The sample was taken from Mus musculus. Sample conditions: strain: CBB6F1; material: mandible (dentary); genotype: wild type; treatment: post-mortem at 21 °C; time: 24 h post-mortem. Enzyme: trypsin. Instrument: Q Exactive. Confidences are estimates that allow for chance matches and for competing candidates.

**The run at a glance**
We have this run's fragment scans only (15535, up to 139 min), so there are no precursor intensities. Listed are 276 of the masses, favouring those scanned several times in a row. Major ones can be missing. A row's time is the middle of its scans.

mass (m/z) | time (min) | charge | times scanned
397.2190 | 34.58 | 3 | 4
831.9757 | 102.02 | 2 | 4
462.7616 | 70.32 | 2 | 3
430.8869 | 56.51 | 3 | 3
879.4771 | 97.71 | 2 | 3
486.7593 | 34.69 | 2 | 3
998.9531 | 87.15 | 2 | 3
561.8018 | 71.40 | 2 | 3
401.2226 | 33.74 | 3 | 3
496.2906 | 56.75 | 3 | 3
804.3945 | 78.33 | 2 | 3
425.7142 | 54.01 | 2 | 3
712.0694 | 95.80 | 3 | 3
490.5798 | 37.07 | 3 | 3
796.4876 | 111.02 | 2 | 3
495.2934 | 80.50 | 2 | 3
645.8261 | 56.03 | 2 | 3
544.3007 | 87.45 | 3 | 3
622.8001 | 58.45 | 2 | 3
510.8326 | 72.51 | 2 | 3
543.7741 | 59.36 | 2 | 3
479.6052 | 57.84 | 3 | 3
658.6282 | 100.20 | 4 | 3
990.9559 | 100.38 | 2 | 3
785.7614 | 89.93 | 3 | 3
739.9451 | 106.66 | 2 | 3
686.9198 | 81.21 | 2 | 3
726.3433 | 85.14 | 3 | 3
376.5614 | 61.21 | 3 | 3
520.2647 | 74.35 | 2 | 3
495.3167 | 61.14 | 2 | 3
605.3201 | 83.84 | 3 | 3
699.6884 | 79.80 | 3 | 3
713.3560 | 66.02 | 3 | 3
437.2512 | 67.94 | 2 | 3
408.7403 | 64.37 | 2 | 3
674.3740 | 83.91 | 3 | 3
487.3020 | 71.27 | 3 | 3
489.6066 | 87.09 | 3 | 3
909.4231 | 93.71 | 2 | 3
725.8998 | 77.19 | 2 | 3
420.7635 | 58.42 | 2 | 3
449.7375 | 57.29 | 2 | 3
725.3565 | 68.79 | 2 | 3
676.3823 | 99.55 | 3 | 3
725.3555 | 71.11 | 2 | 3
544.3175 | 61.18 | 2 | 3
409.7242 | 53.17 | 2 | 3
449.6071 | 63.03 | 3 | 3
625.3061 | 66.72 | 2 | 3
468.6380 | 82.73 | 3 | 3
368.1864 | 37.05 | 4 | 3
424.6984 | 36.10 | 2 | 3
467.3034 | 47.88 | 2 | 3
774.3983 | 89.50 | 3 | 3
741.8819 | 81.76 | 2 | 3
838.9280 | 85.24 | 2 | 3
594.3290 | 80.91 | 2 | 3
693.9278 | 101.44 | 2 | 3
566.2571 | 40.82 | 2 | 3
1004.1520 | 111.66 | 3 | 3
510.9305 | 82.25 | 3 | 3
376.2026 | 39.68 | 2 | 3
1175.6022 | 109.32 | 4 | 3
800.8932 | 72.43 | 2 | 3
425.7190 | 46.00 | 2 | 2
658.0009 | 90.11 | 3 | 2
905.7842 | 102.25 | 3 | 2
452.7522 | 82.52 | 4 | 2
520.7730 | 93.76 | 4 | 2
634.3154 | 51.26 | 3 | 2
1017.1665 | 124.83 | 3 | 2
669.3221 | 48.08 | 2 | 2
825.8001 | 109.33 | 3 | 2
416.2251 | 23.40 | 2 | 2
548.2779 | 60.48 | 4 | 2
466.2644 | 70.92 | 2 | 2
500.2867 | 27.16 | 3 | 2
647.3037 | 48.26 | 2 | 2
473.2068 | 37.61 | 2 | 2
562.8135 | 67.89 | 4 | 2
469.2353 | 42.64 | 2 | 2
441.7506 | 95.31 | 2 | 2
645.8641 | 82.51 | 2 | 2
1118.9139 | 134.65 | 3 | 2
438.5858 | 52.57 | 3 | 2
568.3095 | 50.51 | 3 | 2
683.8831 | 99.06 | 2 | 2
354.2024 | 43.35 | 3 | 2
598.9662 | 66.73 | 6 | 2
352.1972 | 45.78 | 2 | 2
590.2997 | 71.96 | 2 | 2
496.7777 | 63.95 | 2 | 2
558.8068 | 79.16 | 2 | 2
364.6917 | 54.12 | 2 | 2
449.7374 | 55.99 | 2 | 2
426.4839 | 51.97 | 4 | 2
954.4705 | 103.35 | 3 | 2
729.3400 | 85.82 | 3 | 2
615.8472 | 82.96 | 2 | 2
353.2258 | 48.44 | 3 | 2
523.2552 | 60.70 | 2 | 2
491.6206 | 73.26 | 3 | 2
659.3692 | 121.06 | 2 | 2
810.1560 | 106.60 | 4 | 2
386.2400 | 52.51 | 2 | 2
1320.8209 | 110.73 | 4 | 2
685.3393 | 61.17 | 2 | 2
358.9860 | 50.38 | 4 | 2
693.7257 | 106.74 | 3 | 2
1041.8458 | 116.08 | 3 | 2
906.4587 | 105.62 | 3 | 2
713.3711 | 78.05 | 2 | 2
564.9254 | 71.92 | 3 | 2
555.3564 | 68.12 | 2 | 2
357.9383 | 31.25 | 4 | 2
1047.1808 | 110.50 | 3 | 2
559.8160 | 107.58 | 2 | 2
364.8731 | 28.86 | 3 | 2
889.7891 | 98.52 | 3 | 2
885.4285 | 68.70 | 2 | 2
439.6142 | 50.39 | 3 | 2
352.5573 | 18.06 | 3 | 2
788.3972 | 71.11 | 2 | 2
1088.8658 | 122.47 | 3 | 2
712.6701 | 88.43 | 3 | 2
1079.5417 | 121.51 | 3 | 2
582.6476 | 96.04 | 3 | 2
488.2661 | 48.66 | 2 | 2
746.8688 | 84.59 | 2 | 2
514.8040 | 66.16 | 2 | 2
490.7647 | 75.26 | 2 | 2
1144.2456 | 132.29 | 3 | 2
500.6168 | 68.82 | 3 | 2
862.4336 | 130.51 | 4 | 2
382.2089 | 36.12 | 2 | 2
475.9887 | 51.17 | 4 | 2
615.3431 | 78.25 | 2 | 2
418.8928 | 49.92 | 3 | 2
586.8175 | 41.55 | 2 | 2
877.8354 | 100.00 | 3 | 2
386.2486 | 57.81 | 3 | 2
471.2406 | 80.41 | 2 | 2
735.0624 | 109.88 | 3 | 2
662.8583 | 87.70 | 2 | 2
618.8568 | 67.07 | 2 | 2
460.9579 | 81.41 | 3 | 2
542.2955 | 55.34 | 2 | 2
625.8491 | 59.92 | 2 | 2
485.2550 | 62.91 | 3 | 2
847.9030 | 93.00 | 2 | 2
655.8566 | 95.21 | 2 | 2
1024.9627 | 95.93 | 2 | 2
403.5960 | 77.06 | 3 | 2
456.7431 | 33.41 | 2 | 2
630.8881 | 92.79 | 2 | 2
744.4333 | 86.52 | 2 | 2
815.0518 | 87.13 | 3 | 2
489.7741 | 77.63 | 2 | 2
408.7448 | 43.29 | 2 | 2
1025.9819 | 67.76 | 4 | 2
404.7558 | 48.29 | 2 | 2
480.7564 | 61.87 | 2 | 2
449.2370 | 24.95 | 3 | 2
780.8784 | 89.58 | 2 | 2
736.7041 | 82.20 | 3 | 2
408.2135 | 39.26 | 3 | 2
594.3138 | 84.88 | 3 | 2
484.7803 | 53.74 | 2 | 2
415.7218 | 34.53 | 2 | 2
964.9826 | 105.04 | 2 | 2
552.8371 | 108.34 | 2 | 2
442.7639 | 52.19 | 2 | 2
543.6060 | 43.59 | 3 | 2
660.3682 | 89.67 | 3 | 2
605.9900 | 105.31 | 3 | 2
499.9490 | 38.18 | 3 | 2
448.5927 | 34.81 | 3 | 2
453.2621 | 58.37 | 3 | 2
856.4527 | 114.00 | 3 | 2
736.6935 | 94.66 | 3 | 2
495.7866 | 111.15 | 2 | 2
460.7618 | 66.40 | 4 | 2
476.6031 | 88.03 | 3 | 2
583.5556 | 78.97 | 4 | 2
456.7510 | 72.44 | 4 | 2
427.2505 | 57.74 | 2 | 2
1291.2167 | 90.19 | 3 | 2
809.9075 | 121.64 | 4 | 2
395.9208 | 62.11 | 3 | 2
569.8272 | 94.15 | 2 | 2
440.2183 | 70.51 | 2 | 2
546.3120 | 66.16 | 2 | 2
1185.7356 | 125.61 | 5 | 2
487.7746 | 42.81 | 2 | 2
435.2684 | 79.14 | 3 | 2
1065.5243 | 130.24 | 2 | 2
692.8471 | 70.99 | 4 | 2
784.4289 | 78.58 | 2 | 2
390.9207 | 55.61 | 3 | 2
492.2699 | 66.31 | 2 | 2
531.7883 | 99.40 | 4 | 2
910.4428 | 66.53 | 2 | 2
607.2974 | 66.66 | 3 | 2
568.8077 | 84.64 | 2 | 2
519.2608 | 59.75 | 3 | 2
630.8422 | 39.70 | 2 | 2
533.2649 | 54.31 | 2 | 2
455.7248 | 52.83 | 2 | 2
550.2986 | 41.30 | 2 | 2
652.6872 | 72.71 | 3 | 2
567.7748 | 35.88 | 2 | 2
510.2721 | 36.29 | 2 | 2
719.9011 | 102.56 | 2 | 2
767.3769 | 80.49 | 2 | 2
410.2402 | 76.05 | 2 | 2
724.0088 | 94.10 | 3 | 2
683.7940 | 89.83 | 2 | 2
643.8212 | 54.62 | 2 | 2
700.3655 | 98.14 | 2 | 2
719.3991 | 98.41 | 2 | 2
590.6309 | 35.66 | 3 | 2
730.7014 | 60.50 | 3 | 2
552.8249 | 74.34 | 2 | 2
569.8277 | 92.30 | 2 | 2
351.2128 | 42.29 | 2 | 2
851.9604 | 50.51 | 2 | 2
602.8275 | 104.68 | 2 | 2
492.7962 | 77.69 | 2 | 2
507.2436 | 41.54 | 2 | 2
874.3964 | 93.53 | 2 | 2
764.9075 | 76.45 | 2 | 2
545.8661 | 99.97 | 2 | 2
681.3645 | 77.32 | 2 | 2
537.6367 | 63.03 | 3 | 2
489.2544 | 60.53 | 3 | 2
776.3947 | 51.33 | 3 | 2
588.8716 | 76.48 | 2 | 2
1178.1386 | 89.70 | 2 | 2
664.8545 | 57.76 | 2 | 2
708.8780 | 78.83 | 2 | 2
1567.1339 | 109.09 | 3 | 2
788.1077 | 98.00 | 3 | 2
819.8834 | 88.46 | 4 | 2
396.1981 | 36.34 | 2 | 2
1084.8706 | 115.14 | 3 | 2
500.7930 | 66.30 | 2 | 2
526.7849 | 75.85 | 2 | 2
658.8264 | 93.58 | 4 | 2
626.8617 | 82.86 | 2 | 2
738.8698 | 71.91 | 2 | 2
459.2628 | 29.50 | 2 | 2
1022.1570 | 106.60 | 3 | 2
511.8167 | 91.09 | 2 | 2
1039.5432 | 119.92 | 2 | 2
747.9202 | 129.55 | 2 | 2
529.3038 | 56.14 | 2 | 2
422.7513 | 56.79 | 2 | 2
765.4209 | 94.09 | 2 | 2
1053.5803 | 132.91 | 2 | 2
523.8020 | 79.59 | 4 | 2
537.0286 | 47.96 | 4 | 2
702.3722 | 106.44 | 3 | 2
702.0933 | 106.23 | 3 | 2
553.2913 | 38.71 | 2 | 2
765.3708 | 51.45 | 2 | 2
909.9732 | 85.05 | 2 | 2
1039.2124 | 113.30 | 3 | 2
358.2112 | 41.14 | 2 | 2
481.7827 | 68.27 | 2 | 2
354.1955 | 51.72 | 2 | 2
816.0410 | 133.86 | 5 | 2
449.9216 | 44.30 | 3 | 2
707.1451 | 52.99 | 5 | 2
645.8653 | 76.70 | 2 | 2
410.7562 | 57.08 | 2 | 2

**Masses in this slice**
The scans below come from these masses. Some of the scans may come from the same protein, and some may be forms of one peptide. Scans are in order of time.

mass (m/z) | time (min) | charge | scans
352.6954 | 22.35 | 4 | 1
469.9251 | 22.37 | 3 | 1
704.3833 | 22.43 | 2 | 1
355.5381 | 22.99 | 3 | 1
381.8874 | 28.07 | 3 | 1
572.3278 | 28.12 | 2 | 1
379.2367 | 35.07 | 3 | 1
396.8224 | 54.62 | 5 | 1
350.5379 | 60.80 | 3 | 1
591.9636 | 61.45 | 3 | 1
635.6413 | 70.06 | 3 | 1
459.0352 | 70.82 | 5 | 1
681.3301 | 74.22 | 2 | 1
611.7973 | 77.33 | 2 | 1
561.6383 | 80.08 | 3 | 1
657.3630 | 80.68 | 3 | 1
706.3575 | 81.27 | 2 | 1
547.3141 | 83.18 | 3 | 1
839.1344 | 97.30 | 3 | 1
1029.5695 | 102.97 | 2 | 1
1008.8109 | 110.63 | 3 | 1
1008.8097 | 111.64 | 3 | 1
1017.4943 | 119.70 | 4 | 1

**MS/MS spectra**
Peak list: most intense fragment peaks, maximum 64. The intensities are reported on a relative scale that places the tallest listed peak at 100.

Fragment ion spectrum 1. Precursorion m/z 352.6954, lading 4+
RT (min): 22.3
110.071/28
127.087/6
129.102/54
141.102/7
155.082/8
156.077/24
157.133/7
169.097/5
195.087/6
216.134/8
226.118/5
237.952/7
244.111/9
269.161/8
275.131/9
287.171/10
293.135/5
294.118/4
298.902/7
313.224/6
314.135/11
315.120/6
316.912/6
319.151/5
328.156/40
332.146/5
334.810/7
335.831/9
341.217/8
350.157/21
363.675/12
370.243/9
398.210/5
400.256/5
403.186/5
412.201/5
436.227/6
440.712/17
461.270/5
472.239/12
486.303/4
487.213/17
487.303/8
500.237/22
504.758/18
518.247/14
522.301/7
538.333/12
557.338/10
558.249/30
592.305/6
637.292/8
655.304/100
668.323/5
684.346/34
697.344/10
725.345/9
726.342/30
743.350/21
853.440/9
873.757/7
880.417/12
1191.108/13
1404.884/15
Marked peaks:
156.077 y1 +H
293.135 y2 +H
350.157 y3 +G
487.213 y4 +H
244.111 y4^2+
558.249 y5 +A
655.304 y6 +P
328.156 y6^2+
726.342 y7 +A
363.675 y7^2+
412.201 y8^2+ +P
880.417 y9 +G
440.712 y9^2+
504.758 y10^2+ +K
216.134 b2 +SK
287.171 b3 +A
400.256 b4 +L
332.146 y3-H2O
269.161 b3-H2O
127.087 int GP-CO
141.102 int PA-CO
155.082 int GP
169.097 int PA
195.087 int HG
226.118 int GPA
313.224 int KAL
370.243 int ALKG
403.186 int AHGH
500.237 int PAHGH
110.071 immonium H
Leading candidate: SKALKGPAPAHGHH
Conf.: near certain, 99%
Alternatives: -

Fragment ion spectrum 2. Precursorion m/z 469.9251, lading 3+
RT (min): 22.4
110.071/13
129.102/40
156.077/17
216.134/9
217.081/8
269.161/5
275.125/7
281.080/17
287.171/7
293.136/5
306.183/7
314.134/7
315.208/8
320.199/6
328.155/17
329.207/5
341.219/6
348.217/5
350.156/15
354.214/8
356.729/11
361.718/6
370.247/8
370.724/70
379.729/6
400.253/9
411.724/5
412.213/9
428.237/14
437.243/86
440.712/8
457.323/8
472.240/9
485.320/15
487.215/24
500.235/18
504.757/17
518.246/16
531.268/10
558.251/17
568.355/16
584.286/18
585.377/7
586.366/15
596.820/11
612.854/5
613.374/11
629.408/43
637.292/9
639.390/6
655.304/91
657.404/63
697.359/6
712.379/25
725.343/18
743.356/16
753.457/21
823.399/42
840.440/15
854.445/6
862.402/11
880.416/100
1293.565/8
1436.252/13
Same neutral mass as scan 1, at another charge and at about the same time. The peaks in common include scan 1's y3, y4, y5, y6, y6^2+, y9, y9^2+ and y10^2+.
Marked peaks:
156.077 y1 +H
293.136 y2 +H
350.156 y3 +G
487.215 y4 +H
558.251 y5 +A
655.304 y6 +P
328.155 y6^2+
823.399 y8 +PA
880.416 y9 +G
440.712 y9^2+
504.757 y10^2+ +K
596.820 y12^2+ +AL
216.134 b2 +SK
287.171 b3 +A
400.253 b4 +L
585.377 b6 +KG
753.457 b8 +PA
275.125 y2-H2O
269.161 b3-H2O
354.214 int KGPA
370.247 int ALKG
500.235 int PAHGH
531.268 int PAPAHG
110.071 immonium H
Leading candidate: SKALKGPAPAHGHH
Conf.: near certain, 98%
Alternatives: -

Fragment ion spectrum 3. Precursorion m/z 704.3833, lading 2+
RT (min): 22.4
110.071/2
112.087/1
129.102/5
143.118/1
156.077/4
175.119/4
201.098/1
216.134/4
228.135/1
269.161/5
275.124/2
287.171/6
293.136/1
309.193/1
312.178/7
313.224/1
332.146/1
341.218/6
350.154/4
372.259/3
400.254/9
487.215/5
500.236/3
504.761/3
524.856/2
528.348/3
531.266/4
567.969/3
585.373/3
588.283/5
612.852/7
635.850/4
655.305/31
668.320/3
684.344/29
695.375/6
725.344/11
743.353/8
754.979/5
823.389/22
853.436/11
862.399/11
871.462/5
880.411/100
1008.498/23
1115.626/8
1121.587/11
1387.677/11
The same neutral mass as scan 1, in a different charge state and at about the same time. The peaks in common include that scan's b4, y1, y2, y3, y4, y6, y9 and y10^2+.
Marked peaks:
156.077 y1 +H
293.136 y2 +H
350.154 y3 +G
487.215 y4 +H
655.305 y6 +PA
823.389 y8 +PA
880.411 y9 +G
1008.498 y10 +K
504.761 y10^2+
1121.587 y11 +L
216.134 b2 +SK
287.171 b3 +A
400.254 b4 +L
528.348 b5 +K
585.373 b6 +G
1115.626 b12
275.124 y2-H2O
332.146 y3-H2O
269.161 b3-H2O
372.259 a4
695.375 parent-H2O^2+
313.224 int KAL
500.236 int PAHGH
531.266 int PAPAHG
110.071 immonium H
Leading candidate: SKALKGPAPAHGHH
Conf.: near certain, 99%
Alternatives: -

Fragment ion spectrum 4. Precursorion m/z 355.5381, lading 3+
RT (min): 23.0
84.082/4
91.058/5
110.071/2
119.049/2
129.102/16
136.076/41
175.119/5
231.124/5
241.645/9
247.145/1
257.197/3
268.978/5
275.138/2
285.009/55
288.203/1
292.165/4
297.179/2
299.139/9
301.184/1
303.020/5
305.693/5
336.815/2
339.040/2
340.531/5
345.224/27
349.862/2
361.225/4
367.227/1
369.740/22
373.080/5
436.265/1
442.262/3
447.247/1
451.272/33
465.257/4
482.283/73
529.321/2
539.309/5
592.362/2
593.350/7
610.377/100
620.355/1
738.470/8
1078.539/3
Marked peaks:
175.119 y1 +R
288.203 y2 +I
345.224 y3 +G
482.283 y4 +H
241.645 y4^2+
610.377 y5 +K
305.693 y5^2+
738.470 y6 +K
369.740 y6^2+
451.272 y7^2+ +Y
301.184 y7^3+
292.165 b4^2+
465.257 y4-NH3
593.350 y5-NH3
297.179 y5-NH3^2+
361.225 y6-NH3^2+
299.139 a2
349.862 parent-NH3^3+
257.197 int KK
436.265 int KHGI
84.082 immonium K-NH3
110.071 immonium H
136.076 immonium Y
Leading candidate: YYKKHGIR
Conf.: near certain, 99%
Alternatives: -

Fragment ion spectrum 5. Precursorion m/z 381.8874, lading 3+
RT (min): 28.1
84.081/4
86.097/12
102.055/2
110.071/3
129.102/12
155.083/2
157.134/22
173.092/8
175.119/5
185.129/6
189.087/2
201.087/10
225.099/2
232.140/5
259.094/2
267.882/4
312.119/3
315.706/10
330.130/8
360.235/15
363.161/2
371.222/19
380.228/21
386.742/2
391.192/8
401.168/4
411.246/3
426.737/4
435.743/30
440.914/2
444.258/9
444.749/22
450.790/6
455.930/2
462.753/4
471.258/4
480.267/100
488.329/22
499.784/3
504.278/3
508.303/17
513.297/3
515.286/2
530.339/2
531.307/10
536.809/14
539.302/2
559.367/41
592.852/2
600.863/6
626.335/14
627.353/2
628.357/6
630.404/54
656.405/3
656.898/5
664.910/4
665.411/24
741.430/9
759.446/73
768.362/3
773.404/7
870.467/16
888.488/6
Marked peaks:
175.119 y1 +R
232.140 y2 +G
360.235 y3 +K
488.329 y4 +K
559.367 y5 +A
630.404 y6 +A
315.706 y6^2+
759.446 y7 +E
380.228 y7^2+
888.488 y8 +E
444.749 y8^2+
480.267 y9^2+ +A
536.809 y10^2+ +L
185.129 b2 +AL
741.430 y7-H2O
371.222 y7-H2O^2+
435.743 y8-H2O^2+
471.258 y9-H2O^2+
157.134 a2
173.092 int AE-CO
201.087 int AE
259.094 int EE
312.119 int AEE-H2O
330.130 int AEE
401.168 int AEEA
84.081 immonium K-NH3
86.097 immonium L/I
102.055 immonium E
Leading candidate: ALAEEAAKKGR
Conf.: near certain, 99%
Alternatives: -

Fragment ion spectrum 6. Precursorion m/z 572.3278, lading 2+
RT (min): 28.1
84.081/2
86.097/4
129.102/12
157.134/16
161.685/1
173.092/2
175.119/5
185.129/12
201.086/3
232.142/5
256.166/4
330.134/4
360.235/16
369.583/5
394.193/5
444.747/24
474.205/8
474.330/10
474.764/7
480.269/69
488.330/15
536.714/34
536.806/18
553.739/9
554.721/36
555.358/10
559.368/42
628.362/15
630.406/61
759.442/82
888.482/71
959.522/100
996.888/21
Same neutral mass as scan 5, in a different charge state and at about the same time. The peaks in common include scan 5's y4, y5, y6, y7, y8, y8^2+, y9^2+ and y10^2+.
Marked peaks:
175.119 y1 +R
232.142 y2 +G
360.235 y3 +K
488.330 y4 +K
559.368 y5 +A
630.406 y6 +A
759.442 y7 +E
888.482 y8 +E
444.747 y8^2+
959.522 y9 +A
480.269 y9^2+
536.806 y10^2+ +L
185.129 b2 +AL
256.166 b3 +A
157.134 a2
173.092 int AE-CO
201.086 int AE
84.081 immonium K-NH3
86.097 immonium L/I
Leading candidate: ALAEEAAKKGR
Conf.: near certain, 99%
Alternatives: -

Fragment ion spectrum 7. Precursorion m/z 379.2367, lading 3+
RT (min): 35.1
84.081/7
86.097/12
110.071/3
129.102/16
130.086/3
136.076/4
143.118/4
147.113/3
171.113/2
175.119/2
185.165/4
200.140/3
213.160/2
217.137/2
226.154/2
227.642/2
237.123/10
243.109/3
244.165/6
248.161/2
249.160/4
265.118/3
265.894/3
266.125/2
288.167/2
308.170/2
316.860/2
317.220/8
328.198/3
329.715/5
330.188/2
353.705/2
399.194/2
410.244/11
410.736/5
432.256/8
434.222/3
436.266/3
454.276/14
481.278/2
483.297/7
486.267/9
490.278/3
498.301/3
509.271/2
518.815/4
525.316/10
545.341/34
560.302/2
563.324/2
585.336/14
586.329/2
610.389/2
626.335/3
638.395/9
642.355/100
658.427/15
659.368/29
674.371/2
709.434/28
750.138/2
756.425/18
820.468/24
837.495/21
Marked peaks:
147.113 y1 +K
317.220 y3 +GL
454.276 y4 +H
227.642 y4^2+
525.316 y5 +A
638.395 y6 +L
709.434 y7 +A
837.495 y8 +Q
483.297 y9^2+ +K
518.815 y10^2+ +A
171.113 b2 +VA
498.301 b5 +KQA
410.244 b8^2+ +LAH
129.102 y1-H2O
130.086 y1-NH3
436.266 y4-H2O
820.468 y8-NH3
410.736 y8-NH3^2+
481.278 b5-NH3
143.118 a2
266.125 int AHG
308.170 int HGL
328.198 int AKQ
84.081 immonium K-NH3
86.097 immonium L/I
110.071 immonium H
Leading candidate: VAKQALAHGLK
Conf.: near certain, 99%
Alternatives: -

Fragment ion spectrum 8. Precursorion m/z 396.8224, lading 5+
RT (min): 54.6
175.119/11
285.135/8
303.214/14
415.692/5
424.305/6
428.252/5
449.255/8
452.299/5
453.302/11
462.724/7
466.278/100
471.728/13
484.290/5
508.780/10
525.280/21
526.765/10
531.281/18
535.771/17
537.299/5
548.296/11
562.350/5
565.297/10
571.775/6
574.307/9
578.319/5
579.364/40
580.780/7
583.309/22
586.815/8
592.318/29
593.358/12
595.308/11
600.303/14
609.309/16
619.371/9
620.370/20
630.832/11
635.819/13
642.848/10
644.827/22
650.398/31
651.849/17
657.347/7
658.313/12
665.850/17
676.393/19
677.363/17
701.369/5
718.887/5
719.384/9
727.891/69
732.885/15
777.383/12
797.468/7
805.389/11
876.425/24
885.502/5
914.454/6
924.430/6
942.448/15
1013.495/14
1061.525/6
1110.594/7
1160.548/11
Marked peaks:
175.119 y1 +R
303.214 y2 +K
466.278 y3 +Y
579.364 y4 +I
650.398 y5 +A
797.468 y6 +F
1110.594 y9 +PES
677.363 y11^2+ +SR
727.891 y12^2+ +T
531.281 y13^3+ +H
592.318 b10^2+
665.850 b11^2+ +F
701.369 b12^2+ +A
449.255 y3-NH3
718.887 y12-H2O^2+
719.384 y12-NH3^2+
583.309 b10-H2O^2+
285.135 int FH
Leading candidate: LKFHTSRPESFAIYKR
Conf.: near certain, 99%
Alternatives: -

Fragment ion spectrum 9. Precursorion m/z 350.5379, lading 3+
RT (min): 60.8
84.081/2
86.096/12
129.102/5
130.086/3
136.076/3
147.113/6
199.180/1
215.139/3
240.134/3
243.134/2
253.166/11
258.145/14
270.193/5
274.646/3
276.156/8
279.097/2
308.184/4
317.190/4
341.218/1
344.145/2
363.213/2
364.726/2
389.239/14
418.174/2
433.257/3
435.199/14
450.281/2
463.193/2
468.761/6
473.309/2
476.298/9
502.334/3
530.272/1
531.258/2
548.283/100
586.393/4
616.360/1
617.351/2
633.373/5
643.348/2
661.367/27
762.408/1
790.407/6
Marked peaks:
147.113 y1 +K
276.156 y2 +E
389.239 y3 +L
617.351 y5 +DL
468.761 y7^2+ +RY
270.193 b2 +IR
433.257 b3 +Y
548.283 b4 +D
274.646 b4^2+
661.367 b5 +L
129.102 y1-H2O
130.086 y1-NH3
258.145 y2-H2O
762.408 y6-H2O
253.166 b2-NH3
530.272 b4-H2O
531.258 b4-NH3
633.373 a5
215.139 int LE-CO
243.134 int LE
279.097 int YD
435.199 int RYD
84.081 immonium K-NH3
86.096 immonium L/I
136.076 immonium Y
Leading candidate: IRYDLLEK
Conf.: near certain, 99%
Alternatives: -

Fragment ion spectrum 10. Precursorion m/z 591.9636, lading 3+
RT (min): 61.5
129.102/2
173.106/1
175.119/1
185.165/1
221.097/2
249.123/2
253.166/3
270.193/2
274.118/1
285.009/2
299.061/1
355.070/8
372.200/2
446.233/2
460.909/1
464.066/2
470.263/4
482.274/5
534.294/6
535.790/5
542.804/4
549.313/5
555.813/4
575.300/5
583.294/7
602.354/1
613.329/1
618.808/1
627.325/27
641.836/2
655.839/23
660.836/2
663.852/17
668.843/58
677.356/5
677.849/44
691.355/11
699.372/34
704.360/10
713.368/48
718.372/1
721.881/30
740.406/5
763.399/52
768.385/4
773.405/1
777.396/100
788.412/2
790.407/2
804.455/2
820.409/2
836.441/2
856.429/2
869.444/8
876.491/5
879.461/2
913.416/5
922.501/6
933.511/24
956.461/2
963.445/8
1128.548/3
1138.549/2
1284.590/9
Marked peaks:
221.097 y2 +MA
270.193 b2 +LR
482.274 b4 +PD
470.263 b8^2+
534.294 b9^2+ +Q
627.325 b11^2+ +DA
677.849 b12^2+ +T
713.368 b13^2+ +A
777.396 b14^2+ +Q
253.166 b2-NH3
175.119 b3-H2O^2+
922.501 b8-NH3
583.294 b10-NH3^2+
618.808 b11-NH3^2+
668.843 b12-H2O^2+
704.360 b13-H2O^2+
768.385 b14-H2O^2+
Leading candidate: LRPDRVAMQDATAQMA
Conf.: near certain, 99%
Alternatives: -

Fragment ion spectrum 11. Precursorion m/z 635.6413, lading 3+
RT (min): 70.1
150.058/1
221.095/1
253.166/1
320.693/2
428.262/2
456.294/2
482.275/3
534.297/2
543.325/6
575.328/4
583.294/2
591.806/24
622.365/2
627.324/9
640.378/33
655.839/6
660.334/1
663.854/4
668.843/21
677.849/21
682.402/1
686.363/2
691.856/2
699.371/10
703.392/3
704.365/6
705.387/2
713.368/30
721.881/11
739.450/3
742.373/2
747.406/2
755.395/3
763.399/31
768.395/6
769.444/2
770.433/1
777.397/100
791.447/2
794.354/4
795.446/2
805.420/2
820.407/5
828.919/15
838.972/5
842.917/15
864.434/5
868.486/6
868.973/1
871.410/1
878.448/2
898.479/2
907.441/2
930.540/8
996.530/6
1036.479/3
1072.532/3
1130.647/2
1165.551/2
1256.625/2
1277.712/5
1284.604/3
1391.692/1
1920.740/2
Compared with scan 10, this peptide measures about 131.03 Da heavier. Recurring here: scan 10's b4, b9^2+, b11^2+, b12^2+, b13^2+ and b14^2+.
Marked peaks:
150.058 y1 +M
221.095 y2 +A
482.275 b4
534.297 b9^2+
591.806 b10^2+ +D
627.324 b11^2+ +A
677.849 b12^2+ +T
713.368 b13^2+ +A
777.397 b14^2+ +Q
842.917 b15^2+ +M
253.166 b2-NH3
791.447 b7-NH3
583.294 b10-NH3^2+
668.843 b12-H2O^2+
704.365 b13-H2O^2+
768.395 b14-H2O^2+
Leading candidate: LRPDRVAMQDATAQMAM
Conf.: near certain, 99%
Alternatives: -

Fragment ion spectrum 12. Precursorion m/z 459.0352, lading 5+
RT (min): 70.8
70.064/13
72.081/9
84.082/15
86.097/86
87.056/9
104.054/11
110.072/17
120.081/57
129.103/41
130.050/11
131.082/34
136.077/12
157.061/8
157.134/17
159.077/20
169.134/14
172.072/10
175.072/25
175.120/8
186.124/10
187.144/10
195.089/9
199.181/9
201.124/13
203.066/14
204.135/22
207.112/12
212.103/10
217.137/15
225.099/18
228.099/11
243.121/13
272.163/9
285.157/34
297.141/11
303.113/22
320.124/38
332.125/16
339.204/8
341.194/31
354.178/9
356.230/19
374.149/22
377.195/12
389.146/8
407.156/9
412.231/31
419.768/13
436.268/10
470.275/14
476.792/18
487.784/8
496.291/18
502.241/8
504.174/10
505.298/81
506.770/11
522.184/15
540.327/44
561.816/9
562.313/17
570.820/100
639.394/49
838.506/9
Marked peaks: nothing assigned
Leading candidate: no peptide assigned

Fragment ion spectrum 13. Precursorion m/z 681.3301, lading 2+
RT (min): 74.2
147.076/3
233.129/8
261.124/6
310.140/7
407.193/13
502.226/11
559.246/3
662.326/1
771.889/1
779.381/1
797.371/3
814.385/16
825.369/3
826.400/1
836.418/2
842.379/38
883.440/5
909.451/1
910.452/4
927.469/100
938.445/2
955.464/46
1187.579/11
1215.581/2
Marked peaks:
147.076 y1 +Q
310.140 y2 +Y
407.193 y3 +P
502.226 b4
559.246 b5 +G
842.379 b7 +PW
955.464 b8 +I
1215.581 b10 +PY
938.445 b8-NH3
814.385 a7
927.469 a8
1187.579 a10
233.129 int PY-CO
261.124 int PY
Leading candidate: TREDGPWIPYQ
Conf.: near certain, 99%
Alternatives: -

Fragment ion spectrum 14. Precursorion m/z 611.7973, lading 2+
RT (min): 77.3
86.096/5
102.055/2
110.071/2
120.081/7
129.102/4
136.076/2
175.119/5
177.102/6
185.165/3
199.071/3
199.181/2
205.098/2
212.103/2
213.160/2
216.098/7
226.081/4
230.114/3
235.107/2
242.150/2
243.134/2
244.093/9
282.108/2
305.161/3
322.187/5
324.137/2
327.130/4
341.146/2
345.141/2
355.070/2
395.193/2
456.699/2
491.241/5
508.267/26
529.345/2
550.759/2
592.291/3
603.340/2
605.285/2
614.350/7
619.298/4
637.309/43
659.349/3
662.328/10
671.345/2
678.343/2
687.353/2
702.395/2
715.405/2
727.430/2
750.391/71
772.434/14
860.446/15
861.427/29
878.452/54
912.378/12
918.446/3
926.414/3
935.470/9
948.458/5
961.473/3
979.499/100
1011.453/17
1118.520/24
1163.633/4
Marked peaks:
175.119 y1 +R
322.187 y2 +F
508.267 y3 +W
637.309 y4 +E
750.391 y5 +I
878.452 y6 +Q
979.499 y7 +T
244.093 b2 +NE
345.141 b3 +T
305.161 y2-NH3
491.241 y3-NH3
619.298 y4-H2O
860.446 y6-H2O
861.427 y6-NH3
226.081 b2-H2O
327.130 b3-H2O
216.098 a2
212.103 int TQ-H2O
230.114 int TQ
242.150 int QI
243.134 int IE
86.096 immonium L/I
102.055 immonium E
120.081 immonium F
Leading candidate: NETQIEWFR
Conf.: near certain, 99%
Alternatives: -

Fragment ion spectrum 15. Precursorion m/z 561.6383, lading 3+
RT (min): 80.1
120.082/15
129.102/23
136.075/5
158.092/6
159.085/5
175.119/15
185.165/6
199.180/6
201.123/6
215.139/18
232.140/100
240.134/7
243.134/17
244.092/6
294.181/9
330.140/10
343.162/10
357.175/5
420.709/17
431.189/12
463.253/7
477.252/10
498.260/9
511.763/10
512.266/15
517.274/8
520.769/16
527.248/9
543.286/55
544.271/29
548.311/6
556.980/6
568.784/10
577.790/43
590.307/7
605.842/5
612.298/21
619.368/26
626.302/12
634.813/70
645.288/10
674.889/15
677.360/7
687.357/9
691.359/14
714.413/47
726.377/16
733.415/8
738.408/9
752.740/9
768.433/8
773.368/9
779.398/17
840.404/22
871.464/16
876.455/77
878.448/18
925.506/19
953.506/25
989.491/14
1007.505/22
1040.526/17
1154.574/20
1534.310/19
Marked peaks:
498.260 b4
726.377 b6 +LD
840.404 b7 +N
420.709 b7^2+
953.506 b8 +I
477.252 b8^2+
1040.526 b9 +S
520.769 b9^2+
1154.574 b10 +N
577.790 b10^2+
634.813 b11^2+ +N
691.359 b12^2+ +L
511.763 b9-H2O^2+
568.784 b10-H2O^2+
626.302 b11-NH3^2+
925.506 a8
343.162 int LDN
120.082 immonium F
Leading candidate: FRGHLDNISNNLLIG
Conf.: near certain, 99%
Alternatives: -

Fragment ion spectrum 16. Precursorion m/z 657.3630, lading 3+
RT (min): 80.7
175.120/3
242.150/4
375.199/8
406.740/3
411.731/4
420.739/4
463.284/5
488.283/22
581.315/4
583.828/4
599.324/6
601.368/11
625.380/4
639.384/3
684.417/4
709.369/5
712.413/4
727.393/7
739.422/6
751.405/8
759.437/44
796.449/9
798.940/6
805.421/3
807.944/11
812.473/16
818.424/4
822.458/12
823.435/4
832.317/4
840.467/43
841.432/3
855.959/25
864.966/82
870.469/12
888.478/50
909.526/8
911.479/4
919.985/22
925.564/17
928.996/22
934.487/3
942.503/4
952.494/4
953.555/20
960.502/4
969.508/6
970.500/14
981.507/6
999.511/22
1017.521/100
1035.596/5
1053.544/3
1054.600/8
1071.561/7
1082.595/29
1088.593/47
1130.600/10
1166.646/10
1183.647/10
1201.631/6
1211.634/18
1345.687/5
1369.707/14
Marked peaks:
175.120 y1 +R
375.199 y3 +AE
488.283 y4 +L
601.368 y5 +I
759.437 y7 +TG
888.478 y8 +E
1017.521 y9 +E
1130.600 y10 +I
1345.687 y12 +NT
751.405 y13^2+ +R
807.944 y14^2+ +I
864.966 y15^2+ +N
928.996 y16^2+ +Q
242.150 b2 +LQ
625.380 b5 +NIR
739.422 b6 +N
840.467 b7 +T
420.739 b7^2+
953.555 b8 +I
1082.595 b9 +E
1211.634 b10 +E
1369.707 b12 +TG
870.469 y8-H2O
999.511 y9-H2O
798.940 y14-H2O^2+
855.959 y15-H2O^2+
919.985 y16-H2O^2+
822.458 b7-H2O
823.435 b7-NH3
411.731 b7-H2O^2+
812.473 a7
925.564 a8
1054.600 a9
1183.647 a10
Leading candidate: LQNIRNTIEETGILAER
Conf.: near certain, 99%
Alternatives: -

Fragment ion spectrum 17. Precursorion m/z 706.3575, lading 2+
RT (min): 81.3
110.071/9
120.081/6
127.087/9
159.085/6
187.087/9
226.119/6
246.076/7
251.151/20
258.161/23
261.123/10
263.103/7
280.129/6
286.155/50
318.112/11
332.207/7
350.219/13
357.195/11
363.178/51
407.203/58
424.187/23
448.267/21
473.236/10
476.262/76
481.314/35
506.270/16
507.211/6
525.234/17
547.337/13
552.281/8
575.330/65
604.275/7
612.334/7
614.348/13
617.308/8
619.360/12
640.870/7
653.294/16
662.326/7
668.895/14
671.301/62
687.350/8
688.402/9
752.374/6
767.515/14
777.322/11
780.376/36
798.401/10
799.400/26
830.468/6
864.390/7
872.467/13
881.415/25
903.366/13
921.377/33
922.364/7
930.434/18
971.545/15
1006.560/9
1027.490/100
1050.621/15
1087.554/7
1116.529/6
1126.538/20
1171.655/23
Marked peaks:
671.301 y5
799.400 y6 +K
930.434 y7 +M
1027.490 y8 +P
1126.538 y9 +V
286.155 b2 +VW
653.294 y5-H2O
258.161 a2
357.195 int PMK
424.187 int PYY
525.234 int PYYT
552.281 int KPYY
617.308 int PMKPY
780.376 int PMKPYY
Leading candidate: VWVPMKPYYTQ
Conf.: near certain, 99%
Alternatives: -

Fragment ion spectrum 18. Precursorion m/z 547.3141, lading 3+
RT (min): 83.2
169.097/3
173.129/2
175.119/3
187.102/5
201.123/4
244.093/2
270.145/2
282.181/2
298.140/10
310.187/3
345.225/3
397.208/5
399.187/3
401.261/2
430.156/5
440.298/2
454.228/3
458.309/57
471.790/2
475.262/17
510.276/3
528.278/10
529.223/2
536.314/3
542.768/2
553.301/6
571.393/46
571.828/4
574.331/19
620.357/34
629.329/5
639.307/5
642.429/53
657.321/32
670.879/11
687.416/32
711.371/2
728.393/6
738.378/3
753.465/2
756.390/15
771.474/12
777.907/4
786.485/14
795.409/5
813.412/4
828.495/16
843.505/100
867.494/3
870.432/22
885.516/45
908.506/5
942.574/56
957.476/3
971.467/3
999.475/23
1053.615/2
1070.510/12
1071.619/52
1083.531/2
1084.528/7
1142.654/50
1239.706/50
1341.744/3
Marked peaks:
175.119 y1 +R
475.262 y4 +GKD
574.331 y5 +V
687.416 y6 +L
786.485 y7 +V
843.505 y8 +G
942.574 y9 +V
471.790 y9^2+
1071.619 y10 +E
536.314 y10^2+
1142.654 y11 +A
571.828 y11^2+
1239.706 y12 +P
620.357 y12^2+
670.879 y13^2+ +T
1053.615 y10-H2O
169.097 b2-H2O
282.181 b3-H2O
173.129 int SI-CO
201.123 int SI
270.145 int TPA
298.140 int PAE
397.208 int PAEV
399.187 int TPAE
454.228 int PAEVG
553.301 int PAEVGV
Leading candidate: VSITPAEVGVLVGKDR
Conf.: very likely, 90%
Alternatives: -

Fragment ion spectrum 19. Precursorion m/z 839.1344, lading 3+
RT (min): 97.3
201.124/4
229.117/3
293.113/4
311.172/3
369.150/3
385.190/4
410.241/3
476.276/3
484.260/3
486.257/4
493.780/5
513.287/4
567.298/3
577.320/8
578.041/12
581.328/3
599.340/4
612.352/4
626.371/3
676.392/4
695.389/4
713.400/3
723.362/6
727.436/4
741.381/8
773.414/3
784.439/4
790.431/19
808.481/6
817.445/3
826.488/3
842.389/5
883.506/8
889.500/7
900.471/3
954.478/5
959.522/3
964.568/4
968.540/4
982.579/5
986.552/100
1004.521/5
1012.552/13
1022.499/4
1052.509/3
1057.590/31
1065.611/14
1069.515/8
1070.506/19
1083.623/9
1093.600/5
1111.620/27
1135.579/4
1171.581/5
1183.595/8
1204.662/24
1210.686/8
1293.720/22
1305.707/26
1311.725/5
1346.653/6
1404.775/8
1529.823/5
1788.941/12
Marked peaks:
476.276 y4
577.320 y5 +T
676.392 y6 +V
790.431 y7 +N
889.500 y8 +V
986.552 y9 +P
493.780 y9^2+
1057.590 y10 +A
1204.662 y11 +F
1305.707 y12 +T
1404.775 y13 +V
229.117 b2 +VE
486.257 b5 +TGV
599.340 b6 +L
727.436 b7 +K
1012.552 b10 +PGM
1111.620 b11 +V
1210.686 b12 +V
1311.725 b13 +T
968.540 y9-H2O
581.328 b6-H2O
1293.720 b13-H2O
201.124 a2
1083.623 a11
311.172 int PVN
385.190 int PGMV
410.241 int PVNV
484.260 int PGMVV
Leading candidate: VETGVLKPGMVVTFAPVNVTTEVK
Conf.: near certain, 99%
Alternatives: -

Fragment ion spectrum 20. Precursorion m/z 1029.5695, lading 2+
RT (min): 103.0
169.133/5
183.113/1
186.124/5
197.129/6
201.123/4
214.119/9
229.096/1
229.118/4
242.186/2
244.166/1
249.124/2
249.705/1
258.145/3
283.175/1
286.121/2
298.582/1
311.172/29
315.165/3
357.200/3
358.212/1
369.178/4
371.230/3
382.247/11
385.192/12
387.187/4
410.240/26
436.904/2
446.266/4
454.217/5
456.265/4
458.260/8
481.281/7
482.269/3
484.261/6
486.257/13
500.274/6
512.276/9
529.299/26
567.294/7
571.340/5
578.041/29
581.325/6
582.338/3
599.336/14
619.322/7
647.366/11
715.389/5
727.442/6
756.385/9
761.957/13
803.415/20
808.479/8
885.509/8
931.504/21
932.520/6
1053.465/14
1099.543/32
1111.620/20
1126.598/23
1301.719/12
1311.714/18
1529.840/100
Relative to scan 19, the neutral mass is about 457.26 Da lighter. Recurring here: scan 19's b2, b5, b6, b7 and b11. Moved by the same mass: scan 19's y9 to 529.299 (y5 here).
Marked peaks:
529.299 y5
229.118 b2 +VE
387.187 b4 +TG
486.257 b5 +V
599.336 b6 +L
727.442 b7 +K
1111.620 b11
1529.840 b15
315.165 y3-H2O
512.276 y5-NH3
369.178 b4-H2O
581.325 b6-H2O
647.366 b13-H2O^2+
201.123 a2
458.260 a5
258.145 int TGV
283.175 int KPG
286.121 int PGM
311.172 int PVN
371.230 int TGVL
385.192 int PGMV
410.240 int PVNV
484.261 int PGMVV
Leading candidate: VETGVLKPGMVVTFAPVNVT
Conf.: very likely, 90%
Alternatives: -

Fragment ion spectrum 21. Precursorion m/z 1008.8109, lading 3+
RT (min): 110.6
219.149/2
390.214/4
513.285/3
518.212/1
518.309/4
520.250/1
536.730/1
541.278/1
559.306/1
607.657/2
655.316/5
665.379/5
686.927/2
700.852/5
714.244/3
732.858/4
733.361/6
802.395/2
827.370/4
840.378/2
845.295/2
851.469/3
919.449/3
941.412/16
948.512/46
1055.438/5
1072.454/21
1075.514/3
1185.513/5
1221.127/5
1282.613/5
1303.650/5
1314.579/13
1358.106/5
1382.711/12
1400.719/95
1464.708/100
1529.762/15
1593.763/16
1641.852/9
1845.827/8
Marked peaks:
390.214 y3 +GWK
518.309 y4 +K
665.379 y5 +F
851.469 y6 +W
948.512 y7 +P
1464.708 y12
732.858 y12^2+
1593.763 y13 +E
919.449 y15^2+ +ML
1400.719 y12-CH4SO
1529.762 y13-CH4SO
219.149 a2
541.278 int PISGW
559.306 int PWFK
733.361 y12^2+ M+1
Leading candidate: FVPISGWNGDNMLEPSANM[+15.9949]PWFKGWK
Conf.: toss-up, 60%
Alternatives: FVPISGWNGDNMLEP[+15.9949]SANMPWFKGWK [long shot, 30%]
The fragments leave the site open.

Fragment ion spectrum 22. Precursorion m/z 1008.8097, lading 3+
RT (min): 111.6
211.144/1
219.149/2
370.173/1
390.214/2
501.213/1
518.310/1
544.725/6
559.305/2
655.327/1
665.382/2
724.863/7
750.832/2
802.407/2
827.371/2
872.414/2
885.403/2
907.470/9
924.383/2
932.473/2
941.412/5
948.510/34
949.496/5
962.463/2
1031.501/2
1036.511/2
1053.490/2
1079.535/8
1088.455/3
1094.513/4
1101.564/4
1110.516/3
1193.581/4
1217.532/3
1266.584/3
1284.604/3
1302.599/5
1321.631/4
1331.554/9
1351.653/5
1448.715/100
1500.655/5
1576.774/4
Marked peaks:
390.214 y3 +GWK
518.310 y4 +K
665.382 y5 +F
948.510 y7 +PW
1193.581 y9 +NM
1351.653 y11 +SA
1448.715 y12 +P
724.863 y12^2+
1053.490 y18-H2O^2+
1110.516 y19-H2O^2+
219.149 a2
211.144 int PI
370.173 int PSAN
501.213 int PSANM
559.305 int PWFK
802.407 int PWFKGW
Leading candidate: FVPISGWNGDNM[+15.9949]LEPSANMPWFKGWK
Conf.: likely, 65%
Alternatives: FVP[+15.9949]ISGWNGDNMLEPSANMPWFKGWK [long shot, 20%]
The fragments leave the site open.

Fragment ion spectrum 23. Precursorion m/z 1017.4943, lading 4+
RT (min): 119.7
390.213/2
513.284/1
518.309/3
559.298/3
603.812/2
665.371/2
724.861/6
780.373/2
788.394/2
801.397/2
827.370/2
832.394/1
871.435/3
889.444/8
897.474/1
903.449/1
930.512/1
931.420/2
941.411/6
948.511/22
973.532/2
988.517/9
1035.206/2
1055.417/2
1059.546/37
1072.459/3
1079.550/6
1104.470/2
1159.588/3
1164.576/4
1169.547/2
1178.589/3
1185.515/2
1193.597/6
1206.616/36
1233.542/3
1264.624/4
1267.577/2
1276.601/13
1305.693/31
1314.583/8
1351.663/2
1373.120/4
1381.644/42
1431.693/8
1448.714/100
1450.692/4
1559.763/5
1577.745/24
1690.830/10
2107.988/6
Marked peaks:
390.213 y3 +GWK
518.309 y4 +K
665.371 y5 +F
948.511 y7 +PW
1079.550 y8 +M
1193.597 y9 +N
1264.624 y10 +A
1351.663 y11 +S
1448.714 y12 +P
724.861 y12^2+
1577.745 y13 +E
1690.830 y14 +L
2107.988 y18
1381.644 y24^2+
788.394 b7
889.444 b8 +T
988.517 b9 +V
1059.546 b10 +A
1206.616 b11 +F
603.812 b11^2+
1305.693 b12 +V
1431.693 y12-NH3
1559.763 y13-H2O
780.373 y13-H2O^2+
1267.577 y22-H2O^2+
1373.120 y24-NH3^2+
871.435 b8-H2O
Leading candidate: KIGYNPDTVAFVPISGWNGDNMLEPSANMPWFKGWK
Conf.: near certain, 99%
Alternatives: -

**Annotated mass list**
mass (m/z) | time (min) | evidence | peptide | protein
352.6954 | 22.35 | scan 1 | SKALKGPAPAHGHH | Atp5mj
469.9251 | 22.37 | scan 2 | SKALKGPAPAHGHH | Atp5mj
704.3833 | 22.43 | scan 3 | SKALKGPAPAHGHH | Atp5mj
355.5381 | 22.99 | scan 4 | YYKKHGIR | Aco2
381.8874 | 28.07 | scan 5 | ALAEEAAKKGR | Lamc1
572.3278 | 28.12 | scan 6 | ALAEEAAKKGR | Lamc1
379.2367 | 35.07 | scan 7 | VAKQALAHGLK | Aco2
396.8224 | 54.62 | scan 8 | LKFHTSRPESFAIYKR | Lamc1 (or a close relative)
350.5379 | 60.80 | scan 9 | IRYDLLEK | Aco2
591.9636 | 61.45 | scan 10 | LRPDRVAMQDATAQMA | Aco2
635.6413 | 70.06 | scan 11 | LRPDRVAMQDATAQMAM | Aco2
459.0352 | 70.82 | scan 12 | not assigned | -
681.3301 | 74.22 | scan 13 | TREDGPWIPYQ | Lamc1
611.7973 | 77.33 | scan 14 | NETQIEWFR | Aco2
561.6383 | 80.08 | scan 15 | FRGHLDNISNNLLIG | Aco2
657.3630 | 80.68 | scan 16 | LQNIRNTIEETGILAER | Lamc1
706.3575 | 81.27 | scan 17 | VWVPMKPYYTQ | Atp5mj
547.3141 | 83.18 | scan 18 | VSITPAEVGVLVGKDR | Pfn1
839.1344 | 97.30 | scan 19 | VETGVLKPGMVVTFAPVNVTTEVK | Eef1a1
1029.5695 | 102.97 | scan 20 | VETGVLKPGMVVTFAPVNVT | Eef1a1
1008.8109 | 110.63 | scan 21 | FVPISGWNGDNMLEPSANM[+15.9949]PWFKGWK (site uncertain) | Eef1a1
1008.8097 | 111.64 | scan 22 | FVPISGWNGDNM[+15.9949]LEPSANMPWFKGWK (site uncertain) | Eef1a1
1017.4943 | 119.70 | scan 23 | KIGYNPDTVAFVPISGWNGDNMLEPSANMPWFKGWK | Eef1a1

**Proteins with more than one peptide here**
- Scans 1, 2, 3 and 17: 2 peptides of ATP synthase F(0) complex subunit j, mitochondrial (Atp5mj, P56379). These scans cover residues 9-19 and 45-58 of its 58 residues.
- Scans 4, 7, 9, 10, 11, 14 and 15: 7 peptides of Aconitate hydratase, mitochondrial (Aco2, Q99KI0). These scans cover residues 43-50, 91-107, 399-409, 606-620, 649-656 and 759-767 of its 780 residues.
- Scans 5, 6, 8, 13 and 16: 4 peptides of Laminin subunit gamma-1 (Lamc1, P02468). These scans cover residues 148-174, 1115-1131 and 1345-1355 of its 1607 residues. 1 of the peptides could also come from a close relative.
- Scans 19, 20, 21, 22 and 23: 4 peptides of Elongation factor 1-alpha 1 (Eef1a1, P10126). These scans cover residues 180-215 and 267-290 of its 462 residues.